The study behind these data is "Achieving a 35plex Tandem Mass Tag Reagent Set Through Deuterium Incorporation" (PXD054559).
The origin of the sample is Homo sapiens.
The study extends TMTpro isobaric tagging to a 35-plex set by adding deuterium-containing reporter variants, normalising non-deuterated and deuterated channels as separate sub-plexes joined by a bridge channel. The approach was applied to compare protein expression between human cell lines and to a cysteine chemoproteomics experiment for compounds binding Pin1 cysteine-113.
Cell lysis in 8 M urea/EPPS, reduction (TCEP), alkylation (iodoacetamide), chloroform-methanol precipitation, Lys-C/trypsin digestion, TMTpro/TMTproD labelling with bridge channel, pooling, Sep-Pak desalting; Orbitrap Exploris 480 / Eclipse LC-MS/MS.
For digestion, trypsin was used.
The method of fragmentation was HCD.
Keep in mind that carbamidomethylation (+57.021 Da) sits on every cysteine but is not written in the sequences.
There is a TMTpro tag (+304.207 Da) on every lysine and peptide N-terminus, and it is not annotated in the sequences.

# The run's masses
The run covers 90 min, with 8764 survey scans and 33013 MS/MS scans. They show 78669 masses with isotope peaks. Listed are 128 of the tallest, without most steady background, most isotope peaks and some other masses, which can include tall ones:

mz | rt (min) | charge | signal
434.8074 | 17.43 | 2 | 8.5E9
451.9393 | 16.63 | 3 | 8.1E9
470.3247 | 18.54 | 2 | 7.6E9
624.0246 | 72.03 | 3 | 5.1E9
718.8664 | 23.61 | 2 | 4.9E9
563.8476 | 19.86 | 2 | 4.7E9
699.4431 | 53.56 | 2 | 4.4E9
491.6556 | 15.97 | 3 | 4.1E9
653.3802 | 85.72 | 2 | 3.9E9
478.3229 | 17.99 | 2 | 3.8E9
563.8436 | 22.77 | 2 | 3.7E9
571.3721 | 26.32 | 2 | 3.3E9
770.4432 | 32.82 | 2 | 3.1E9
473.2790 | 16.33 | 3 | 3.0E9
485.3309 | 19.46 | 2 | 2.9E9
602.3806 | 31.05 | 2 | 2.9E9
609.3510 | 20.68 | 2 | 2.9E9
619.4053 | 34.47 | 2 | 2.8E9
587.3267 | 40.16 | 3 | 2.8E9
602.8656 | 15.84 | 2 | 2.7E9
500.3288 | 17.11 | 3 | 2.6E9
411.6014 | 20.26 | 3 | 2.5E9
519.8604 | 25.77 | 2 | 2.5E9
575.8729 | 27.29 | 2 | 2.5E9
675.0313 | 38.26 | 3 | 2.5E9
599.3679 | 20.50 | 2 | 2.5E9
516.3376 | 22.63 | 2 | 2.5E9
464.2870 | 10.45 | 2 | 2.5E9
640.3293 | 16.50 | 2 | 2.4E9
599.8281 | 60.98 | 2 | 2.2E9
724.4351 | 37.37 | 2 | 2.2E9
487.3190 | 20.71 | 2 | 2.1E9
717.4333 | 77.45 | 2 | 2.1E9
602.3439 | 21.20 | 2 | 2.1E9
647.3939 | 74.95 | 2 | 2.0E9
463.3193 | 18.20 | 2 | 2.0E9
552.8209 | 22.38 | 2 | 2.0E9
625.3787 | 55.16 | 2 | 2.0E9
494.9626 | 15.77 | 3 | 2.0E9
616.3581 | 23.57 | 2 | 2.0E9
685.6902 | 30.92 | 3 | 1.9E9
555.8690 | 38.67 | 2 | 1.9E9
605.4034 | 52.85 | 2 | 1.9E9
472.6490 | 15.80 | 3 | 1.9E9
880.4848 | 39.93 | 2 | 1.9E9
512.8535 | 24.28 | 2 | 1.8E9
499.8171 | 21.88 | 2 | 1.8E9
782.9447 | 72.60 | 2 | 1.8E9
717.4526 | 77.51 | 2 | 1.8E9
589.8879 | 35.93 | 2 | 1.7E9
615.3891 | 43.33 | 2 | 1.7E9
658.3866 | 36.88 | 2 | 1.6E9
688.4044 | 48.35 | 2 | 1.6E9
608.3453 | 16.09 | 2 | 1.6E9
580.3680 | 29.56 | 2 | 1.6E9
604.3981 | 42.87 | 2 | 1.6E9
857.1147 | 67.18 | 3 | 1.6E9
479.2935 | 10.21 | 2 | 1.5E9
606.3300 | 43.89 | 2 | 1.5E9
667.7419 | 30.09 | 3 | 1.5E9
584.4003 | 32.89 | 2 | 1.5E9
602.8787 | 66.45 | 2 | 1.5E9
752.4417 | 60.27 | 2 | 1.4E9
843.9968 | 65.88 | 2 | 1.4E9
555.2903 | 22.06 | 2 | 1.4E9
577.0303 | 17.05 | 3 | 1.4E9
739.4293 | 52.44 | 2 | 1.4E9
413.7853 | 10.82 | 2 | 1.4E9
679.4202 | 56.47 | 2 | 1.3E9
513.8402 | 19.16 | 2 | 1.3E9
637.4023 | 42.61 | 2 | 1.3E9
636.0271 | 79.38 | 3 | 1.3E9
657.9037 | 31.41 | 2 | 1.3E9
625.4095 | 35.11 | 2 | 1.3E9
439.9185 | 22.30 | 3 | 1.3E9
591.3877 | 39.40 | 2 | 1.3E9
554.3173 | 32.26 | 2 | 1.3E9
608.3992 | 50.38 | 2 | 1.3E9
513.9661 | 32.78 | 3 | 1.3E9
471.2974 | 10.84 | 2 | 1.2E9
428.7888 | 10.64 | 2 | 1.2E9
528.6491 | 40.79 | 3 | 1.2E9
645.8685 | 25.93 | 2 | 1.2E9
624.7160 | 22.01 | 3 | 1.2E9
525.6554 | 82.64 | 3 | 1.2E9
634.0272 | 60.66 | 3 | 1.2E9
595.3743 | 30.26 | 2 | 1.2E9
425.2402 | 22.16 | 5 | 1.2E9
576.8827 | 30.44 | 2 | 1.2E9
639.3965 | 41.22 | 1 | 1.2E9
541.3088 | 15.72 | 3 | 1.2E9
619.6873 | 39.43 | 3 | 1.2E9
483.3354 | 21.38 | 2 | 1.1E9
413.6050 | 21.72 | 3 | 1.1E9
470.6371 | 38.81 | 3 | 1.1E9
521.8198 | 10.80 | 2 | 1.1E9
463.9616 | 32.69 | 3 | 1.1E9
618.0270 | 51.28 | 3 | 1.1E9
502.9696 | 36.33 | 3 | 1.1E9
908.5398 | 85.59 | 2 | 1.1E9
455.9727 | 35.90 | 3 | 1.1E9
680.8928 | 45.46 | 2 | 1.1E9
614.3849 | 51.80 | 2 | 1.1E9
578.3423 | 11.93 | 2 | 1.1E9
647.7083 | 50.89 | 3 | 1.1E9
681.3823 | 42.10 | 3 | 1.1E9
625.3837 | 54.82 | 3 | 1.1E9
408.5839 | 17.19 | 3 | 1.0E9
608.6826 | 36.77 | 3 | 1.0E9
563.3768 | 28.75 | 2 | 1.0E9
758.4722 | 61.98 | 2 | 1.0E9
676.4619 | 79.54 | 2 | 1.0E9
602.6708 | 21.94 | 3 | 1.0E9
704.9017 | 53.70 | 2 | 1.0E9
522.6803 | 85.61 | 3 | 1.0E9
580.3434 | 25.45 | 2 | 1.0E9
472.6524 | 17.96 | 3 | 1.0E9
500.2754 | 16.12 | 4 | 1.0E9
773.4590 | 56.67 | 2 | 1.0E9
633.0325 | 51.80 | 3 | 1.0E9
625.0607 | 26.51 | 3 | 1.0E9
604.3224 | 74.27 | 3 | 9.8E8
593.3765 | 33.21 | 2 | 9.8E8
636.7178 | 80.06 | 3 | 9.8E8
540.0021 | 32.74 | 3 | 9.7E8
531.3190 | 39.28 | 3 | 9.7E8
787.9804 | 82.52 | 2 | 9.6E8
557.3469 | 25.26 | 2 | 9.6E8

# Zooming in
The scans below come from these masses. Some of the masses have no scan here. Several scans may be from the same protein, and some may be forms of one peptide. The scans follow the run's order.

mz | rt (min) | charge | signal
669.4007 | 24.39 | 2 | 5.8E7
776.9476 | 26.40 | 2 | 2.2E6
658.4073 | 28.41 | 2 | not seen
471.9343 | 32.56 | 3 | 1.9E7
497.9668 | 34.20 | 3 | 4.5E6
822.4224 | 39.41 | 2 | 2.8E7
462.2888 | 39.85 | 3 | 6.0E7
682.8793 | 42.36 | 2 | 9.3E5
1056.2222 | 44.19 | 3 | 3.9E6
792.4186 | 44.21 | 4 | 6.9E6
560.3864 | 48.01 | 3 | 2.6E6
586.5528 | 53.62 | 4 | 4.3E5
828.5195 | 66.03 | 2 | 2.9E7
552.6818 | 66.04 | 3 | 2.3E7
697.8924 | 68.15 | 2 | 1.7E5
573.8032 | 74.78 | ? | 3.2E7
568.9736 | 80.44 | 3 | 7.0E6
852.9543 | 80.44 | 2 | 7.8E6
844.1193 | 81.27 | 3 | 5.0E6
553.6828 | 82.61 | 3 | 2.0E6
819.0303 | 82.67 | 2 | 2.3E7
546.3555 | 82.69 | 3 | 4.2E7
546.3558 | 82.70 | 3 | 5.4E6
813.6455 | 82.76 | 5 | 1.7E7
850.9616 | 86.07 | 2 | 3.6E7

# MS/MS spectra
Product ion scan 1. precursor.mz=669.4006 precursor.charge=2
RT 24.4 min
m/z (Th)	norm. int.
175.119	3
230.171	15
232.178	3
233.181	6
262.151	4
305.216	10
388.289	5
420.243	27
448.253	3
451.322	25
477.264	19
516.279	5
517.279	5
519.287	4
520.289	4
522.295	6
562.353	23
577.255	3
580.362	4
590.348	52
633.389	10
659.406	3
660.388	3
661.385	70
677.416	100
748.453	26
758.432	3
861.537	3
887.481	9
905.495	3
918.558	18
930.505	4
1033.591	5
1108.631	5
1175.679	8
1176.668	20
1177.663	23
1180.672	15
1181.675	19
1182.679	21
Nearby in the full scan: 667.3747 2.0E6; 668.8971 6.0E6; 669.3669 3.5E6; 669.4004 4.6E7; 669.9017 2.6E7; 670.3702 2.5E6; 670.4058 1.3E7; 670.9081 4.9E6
Possible sequences:
1. DGLAPEK, 99%
Annotated peaks:
whole tag	305.216
b1	420.243
y1	451.322
b2	477.264
a3	562.353
y2	580.362
b3	590.348
a4	633.389
y3-H2O	659.406
b4	661.385
y3	677.416
y4	748.453
b5	758.432
y5	861.537
b6	887.481
y6	918.558

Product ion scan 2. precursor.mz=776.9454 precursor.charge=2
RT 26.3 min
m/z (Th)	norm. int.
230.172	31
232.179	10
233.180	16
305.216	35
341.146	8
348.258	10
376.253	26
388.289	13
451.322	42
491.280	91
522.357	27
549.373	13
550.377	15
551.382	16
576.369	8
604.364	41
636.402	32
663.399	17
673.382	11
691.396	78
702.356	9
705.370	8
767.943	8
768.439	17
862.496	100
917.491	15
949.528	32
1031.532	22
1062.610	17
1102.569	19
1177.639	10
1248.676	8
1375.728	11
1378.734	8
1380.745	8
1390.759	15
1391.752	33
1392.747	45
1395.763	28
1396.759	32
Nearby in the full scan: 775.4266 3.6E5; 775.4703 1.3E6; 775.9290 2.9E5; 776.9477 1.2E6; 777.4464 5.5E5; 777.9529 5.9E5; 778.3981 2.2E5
Possible sequences:
1. ADLSPENAK, 99%
Annotated peaks:
whole tag	305.216
PEN internal	341.146
a1	348.258
b1	376.253
y1	451.322
b2	491.280
y2	522.357
a3	576.369
b3	604.364
y3	636.402
a4	663.399
b4-H2O	673.382
b4	691.396
p-H2O++	767.943
p-NH3++	768.439
y5	862.496
b6	917.491
y6	949.528
b7	1031.532
y7	1062.610
b8	1102.569
y8	1177.639

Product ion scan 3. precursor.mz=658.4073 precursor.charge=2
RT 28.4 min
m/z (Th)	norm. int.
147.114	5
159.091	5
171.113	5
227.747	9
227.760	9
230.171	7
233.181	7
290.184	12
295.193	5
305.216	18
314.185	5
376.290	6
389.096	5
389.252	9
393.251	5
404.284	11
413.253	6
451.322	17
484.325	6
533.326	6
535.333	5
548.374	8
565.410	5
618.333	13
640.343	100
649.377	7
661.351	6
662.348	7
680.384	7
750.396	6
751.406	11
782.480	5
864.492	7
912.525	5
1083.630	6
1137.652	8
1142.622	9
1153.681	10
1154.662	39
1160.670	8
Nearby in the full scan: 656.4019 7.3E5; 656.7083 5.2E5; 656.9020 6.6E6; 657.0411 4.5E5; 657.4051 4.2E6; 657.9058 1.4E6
Possible sequences: none found

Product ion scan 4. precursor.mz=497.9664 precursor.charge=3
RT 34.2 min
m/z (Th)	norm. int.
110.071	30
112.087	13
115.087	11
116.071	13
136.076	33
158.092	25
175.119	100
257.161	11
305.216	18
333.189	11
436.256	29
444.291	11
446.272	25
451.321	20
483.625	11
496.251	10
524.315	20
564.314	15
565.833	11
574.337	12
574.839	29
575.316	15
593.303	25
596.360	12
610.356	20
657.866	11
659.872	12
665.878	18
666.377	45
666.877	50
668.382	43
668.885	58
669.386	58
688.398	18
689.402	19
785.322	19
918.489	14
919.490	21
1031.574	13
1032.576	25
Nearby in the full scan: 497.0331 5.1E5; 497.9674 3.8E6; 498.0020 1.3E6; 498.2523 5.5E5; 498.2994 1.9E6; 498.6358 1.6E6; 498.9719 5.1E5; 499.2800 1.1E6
Possible sequences:
1. RLTELETAVR, 99%
Annotated peaks:
imm. R-NH3	112.087
y1-NH3	158.092
y1	175.119
y2-NH3	257.161
whole tag	305.216
y4	446.272
b7++	574.337
y5	575.316
y6	688.398
y8	918.489
y9	1031.574

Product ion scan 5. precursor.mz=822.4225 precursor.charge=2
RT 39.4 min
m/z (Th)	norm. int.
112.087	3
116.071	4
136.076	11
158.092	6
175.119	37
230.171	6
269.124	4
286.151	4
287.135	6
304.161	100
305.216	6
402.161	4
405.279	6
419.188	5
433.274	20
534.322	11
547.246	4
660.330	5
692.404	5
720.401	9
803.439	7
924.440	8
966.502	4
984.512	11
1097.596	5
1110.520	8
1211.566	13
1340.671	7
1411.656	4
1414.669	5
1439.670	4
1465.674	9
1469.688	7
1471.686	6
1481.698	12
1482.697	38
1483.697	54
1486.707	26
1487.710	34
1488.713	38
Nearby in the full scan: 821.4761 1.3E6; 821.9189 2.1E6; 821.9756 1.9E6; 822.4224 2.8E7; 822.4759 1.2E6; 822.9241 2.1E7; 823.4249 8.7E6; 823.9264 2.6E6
Possible sequences:
1. QTWTYLQDER, 99%
Annotated peaks:
imm. R-NH3	112.087
imm. Y	136.076
y1-NH3	158.092
y1	175.119
y2-H2O	286.151
y2-NH3	287.135
y2	304.161
whole tag	305.216
y3-NH3	402.161
a1	405.279
y3	419.188
b1	433.274
b2	534.322
y4	547.246
y5	660.330
a3	692.404
b3	720.401
b4-H2O	803.439
y7	924.440
b5-H2O	966.502
b5	984.512
b6	1097.596
y8	1110.520
y9	1211.566
b8	1340.671

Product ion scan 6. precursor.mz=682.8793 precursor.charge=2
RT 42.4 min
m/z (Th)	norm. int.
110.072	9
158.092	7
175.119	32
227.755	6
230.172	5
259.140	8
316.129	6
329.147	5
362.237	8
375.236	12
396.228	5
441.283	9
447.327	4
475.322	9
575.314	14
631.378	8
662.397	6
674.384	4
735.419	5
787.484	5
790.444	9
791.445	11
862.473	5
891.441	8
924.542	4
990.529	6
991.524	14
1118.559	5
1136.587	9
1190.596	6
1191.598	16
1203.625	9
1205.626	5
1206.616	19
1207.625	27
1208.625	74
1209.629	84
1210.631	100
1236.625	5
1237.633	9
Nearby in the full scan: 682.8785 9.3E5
Possible sequences:
1. GIWEAEVTR, 98%
Annotated peaks:
y1-NH3	158.092
y1	175.119
y2-NH3	259.140
b1	362.237
y3	375.236
a2	447.327
b2	475.322
y5	575.314
b4	790.444
b6	990.529

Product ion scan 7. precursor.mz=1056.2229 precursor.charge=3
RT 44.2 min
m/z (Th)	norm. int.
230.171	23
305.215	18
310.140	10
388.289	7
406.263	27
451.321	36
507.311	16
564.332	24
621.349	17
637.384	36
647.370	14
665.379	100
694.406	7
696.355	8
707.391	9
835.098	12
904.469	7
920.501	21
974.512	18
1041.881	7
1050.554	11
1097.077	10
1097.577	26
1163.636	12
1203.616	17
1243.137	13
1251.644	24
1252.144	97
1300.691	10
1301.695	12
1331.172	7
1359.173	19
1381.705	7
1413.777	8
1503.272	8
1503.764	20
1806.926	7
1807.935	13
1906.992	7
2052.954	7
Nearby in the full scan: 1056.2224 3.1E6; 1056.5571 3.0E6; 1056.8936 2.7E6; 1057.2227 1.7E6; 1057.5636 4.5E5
Possible sequences:
1. TTGTPPDSSLVTYELHSRPEQDK, 99%
Annotated peaks:
whole tag	305.215
PPD internal	310.140
b1	406.263
y1	451.321
b2	507.311
b3	564.332
a4	637.384
b4-H2O	647.370
b4	665.379
y3	694.406
y9++	707.391
y5	920.501
b7	974.512
p-NH3+++	1050.554
y16++	1097.077
y7	1163.636
y19-NH3++	1243.137
y19++	1251.644
y8	1300.691
y8 isotope	1301.695
y9	1413.777
y12	1806.926
y12 isotope	1807.935

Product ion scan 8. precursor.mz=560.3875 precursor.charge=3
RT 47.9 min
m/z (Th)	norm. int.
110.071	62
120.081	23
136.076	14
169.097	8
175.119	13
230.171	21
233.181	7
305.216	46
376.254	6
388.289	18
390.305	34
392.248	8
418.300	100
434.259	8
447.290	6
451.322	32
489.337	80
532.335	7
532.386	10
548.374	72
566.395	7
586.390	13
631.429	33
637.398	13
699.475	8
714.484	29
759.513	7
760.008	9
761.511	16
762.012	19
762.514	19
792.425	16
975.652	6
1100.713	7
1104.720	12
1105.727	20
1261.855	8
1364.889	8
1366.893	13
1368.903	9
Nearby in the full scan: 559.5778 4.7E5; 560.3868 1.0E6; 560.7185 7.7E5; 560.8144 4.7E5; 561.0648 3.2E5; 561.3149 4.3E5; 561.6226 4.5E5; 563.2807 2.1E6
Possible sequences:
1. LPAIKPK, 85%
2. something else, 15%
Annotated peaks:
whole tag	305.216
a1	390.305
b1	418.300
y1	451.322
y2	548.374
b5++	566.395
b3	586.390
y6++	631.429
b4	699.475
PAIK internal	714.484
y6	1261.855

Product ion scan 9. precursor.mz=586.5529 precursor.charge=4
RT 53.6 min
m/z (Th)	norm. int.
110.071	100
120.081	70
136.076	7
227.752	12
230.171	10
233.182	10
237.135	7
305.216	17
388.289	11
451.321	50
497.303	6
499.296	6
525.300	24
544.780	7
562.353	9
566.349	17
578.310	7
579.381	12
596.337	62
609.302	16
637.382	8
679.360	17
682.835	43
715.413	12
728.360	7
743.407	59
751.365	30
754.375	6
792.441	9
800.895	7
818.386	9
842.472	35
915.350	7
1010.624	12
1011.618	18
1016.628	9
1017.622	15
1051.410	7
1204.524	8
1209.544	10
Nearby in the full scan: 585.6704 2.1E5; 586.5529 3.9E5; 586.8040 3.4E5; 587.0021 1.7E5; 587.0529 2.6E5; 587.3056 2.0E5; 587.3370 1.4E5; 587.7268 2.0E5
Possible sequences:
1. GYAFVHFETQEAADK with a sodium ion in place of a proton (+21.982 Da); the site is not settled, 90%
Annotated peaks:
imm. H	110.071
imm. F	120.081
imm. Y	136.076
VH internal	237.135
whole tag	305.216
y1	451.321
a2	497.303
b2	525.300
y7++	544.780
y2	566.349
b3	596.337
y8++	609.302
y3	637.382
y9++	682.835
a4	715.413
b4	743.407
y10++	751.365
y11++	800.895
b11++	818.386
b5	842.472

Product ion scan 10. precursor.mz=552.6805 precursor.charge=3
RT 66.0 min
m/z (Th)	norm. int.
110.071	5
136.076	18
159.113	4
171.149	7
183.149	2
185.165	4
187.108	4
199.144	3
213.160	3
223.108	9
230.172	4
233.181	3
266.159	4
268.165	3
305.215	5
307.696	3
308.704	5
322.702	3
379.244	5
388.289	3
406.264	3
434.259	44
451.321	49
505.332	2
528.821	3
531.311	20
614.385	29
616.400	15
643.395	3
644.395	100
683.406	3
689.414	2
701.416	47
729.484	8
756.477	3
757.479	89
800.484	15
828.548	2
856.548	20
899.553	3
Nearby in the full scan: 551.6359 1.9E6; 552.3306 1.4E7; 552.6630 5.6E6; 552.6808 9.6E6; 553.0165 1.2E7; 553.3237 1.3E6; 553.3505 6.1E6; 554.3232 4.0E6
Possible sequences:
1. EPILVVSYK, 99%
Annotated peaks:
imm. Y	136.076
VS-CO internal	159.113
VV-CO internal	171.149
LV-CO internal	185.165
VS internal	187.108
VV internal	199.144
LV internal	213.160
whole tag	305.215
y2++	307.696
a1	406.264
b1	434.259
y1	451.321
b2	531.311
y2	614.385
a3	616.400
b3	644.395
y3-H2O	683.406
y3	701.416
a4	729.484
b4	757.479
y4	800.484
a5	828.548
b5	856.548
y5	899.553

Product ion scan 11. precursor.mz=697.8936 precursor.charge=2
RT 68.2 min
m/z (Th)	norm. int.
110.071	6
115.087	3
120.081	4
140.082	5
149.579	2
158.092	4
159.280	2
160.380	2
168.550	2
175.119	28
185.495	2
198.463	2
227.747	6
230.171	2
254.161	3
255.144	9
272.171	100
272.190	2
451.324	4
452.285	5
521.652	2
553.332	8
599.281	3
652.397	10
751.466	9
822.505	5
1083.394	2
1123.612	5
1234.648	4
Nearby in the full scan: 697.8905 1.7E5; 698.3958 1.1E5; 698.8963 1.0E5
Possible sequences:
1. FTVVAWDPR, 99%
Annotated peaks:
imm. F	120.081
y1-NH3	158.092
y1	175.119
y2-H2O	254.161
y2-NH3	255.144
y2	272.171
b1	452.285
b2	553.332
b3	652.397
b4	751.466
b5	822.505
b7	1123.612

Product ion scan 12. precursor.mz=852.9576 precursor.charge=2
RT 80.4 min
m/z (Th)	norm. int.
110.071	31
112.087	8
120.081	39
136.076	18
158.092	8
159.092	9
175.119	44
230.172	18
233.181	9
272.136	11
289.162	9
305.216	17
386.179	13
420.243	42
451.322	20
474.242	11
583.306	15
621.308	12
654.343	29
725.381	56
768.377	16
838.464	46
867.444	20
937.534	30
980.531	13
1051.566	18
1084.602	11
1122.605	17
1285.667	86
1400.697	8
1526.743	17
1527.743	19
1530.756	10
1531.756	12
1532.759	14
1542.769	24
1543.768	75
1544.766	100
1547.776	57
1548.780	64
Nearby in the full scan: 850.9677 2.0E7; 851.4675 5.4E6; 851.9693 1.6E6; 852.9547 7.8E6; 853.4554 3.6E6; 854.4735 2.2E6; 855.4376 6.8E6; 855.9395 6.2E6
Possible sequences:
1. DYAAIVFFANNR, 99%
Annotated peaks:
imm. R-NH3	112.087
imm. F	120.081
imm. Y	136.076
y1-NH3	158.092
y1	175.119
y2-NH3	272.136
y2	289.162
whole tag	305.216
y3-NH3	386.179
b1	420.243
y4	474.242
b2	583.306
y5	621.308
b3	654.343
b4	725.381
y6	768.377
b5	838.464
y7	867.444
b6	937.534
y8	980.531
y9	1051.566
b7	1084.602
y10	1122.605
y11	1285.667

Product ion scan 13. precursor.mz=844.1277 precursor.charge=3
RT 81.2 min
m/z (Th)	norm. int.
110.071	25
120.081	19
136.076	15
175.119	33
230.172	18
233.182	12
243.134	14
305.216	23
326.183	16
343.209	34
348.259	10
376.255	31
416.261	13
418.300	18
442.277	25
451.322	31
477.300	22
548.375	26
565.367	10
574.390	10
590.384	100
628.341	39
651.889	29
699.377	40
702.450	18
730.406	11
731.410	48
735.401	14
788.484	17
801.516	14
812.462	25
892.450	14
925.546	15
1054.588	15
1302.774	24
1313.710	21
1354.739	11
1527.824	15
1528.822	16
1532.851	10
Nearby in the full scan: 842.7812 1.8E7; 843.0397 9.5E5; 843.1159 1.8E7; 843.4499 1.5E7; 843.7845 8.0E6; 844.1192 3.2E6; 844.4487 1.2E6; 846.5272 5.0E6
Possible sequences:
1. TALPTSGSSAGELELLAGEVPAR, 99%
Annotated peaks:
y1	175.119
EL internal	243.134
whole tag	305.216
y3-NH3	326.183
y3	343.209
y4	442.277
b2	477.300
b3	590.384
y6	628.341
y7	699.377
b5	788.484
y8	812.462
y9	925.546
y10	1054.588

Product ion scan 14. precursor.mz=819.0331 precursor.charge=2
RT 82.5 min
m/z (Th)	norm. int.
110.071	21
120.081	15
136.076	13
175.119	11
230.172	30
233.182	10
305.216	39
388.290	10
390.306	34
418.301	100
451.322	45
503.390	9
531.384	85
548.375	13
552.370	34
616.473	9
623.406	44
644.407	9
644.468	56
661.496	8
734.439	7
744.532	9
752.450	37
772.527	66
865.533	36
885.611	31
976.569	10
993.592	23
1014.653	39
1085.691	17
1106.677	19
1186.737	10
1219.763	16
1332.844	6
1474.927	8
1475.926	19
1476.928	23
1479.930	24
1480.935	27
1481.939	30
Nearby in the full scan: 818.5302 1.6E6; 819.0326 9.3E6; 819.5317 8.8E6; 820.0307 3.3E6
Possible sequences:
1. LLLQLEATK, 99%
Annotated peaks:
whole tag	305.216
a1	390.306
b1	418.301
y1	451.322
a2	503.390
b2	531.384
y2	552.370
a3	616.473
y3	623.406
b3	644.468
y4-H2O	734.439
a4	744.532
y4	752.450
b4	772.527
y5	865.533
b5	885.611
y6-NH3	976.569
y6	993.592
b6	1014.653
b7	1085.691
y7	1106.677
b8	1186.737
y8	1219.763

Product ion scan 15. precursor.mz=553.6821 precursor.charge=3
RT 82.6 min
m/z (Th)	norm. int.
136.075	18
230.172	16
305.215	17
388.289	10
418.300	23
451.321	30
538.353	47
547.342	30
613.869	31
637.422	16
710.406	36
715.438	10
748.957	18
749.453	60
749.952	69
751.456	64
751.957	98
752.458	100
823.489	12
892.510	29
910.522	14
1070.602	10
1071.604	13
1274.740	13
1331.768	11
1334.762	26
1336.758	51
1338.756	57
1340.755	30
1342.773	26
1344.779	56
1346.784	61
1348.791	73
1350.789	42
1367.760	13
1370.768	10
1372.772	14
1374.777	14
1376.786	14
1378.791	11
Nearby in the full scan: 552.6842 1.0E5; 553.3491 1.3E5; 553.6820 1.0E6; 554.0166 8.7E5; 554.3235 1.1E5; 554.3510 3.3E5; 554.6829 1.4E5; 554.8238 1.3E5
Possible sequences: no reliable match

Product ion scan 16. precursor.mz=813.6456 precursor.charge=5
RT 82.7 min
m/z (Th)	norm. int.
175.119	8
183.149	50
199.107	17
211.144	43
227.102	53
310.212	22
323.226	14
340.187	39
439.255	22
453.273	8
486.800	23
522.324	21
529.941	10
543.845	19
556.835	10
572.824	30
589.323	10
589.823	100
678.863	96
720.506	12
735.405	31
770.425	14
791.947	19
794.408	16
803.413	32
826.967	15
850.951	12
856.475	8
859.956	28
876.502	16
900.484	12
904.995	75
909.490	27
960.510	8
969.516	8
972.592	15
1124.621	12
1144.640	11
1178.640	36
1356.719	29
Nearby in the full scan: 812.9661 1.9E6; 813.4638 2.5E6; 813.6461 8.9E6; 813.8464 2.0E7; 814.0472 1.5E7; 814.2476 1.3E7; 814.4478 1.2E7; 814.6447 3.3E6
Possible sequences: unassigned

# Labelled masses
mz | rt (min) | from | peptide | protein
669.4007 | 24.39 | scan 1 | DGLAPEK | RSRC2
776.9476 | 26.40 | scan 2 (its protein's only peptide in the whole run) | ADLSPENAK | RNF213 (rests on one peptide)
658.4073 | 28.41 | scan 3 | not assigned | -
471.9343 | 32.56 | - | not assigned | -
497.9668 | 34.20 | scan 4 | RLTELETAVR | DCTN2
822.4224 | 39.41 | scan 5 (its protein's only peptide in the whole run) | QTWTYLQDER | LSS (rests on one peptide)
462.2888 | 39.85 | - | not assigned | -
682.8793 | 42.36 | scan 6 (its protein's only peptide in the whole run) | GIWEAEVTR | NYNRIN (rests on one peptide)
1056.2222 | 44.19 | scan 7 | TTGTPPDSSLVTYELHSRPEQDK | DCTN2
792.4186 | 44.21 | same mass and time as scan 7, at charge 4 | TTGTPPDSSLVTYELHSRPEQDK | DCTN2
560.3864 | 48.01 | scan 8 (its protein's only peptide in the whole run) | LPAIKPK | BUB1 (rests on one peptide)
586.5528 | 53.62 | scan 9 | GYAFVHFETQEAADK and a sodium ion in place of a proton (+21.982 Da), position not fixed by the fragments | PABPC4
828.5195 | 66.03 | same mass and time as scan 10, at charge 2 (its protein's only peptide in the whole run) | EPILVVSYK | RPUSD2 (rests on one peptide)
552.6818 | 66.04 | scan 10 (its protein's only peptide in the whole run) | EPILVVSYK | RPUSD2 (rests on one peptide)
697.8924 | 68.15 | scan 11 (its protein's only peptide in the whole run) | FTVVAWDPR | BPHL (rests on one peptide)
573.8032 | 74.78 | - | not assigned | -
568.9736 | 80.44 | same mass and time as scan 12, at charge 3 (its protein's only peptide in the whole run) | DYAAIVFFANNR | FIBP (rests on one peptide)
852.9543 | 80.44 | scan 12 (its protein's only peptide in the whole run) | DYAAIVFFANNR | FIBP (rests on one peptide)
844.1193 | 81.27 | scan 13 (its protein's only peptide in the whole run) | TALPTSGSSAGELELLAGEVPAR | EPN1 (rests on one peptide)
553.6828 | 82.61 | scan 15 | not assigned | -
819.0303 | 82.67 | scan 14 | LLLQLEATK | DCTN2
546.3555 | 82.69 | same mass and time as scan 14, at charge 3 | LLLQLEATK | DCTN2
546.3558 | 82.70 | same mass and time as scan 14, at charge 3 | LLLQLEATK | DCTN2
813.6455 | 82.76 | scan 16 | not assigned | -
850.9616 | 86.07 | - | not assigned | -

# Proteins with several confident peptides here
- Scans 4, 7 and 14: 3 peptides of Dynactin subunit 2 (DCTN2, Q13561). These scans cover residues 177-185, 195-217 and 230-239 of its 401 residues.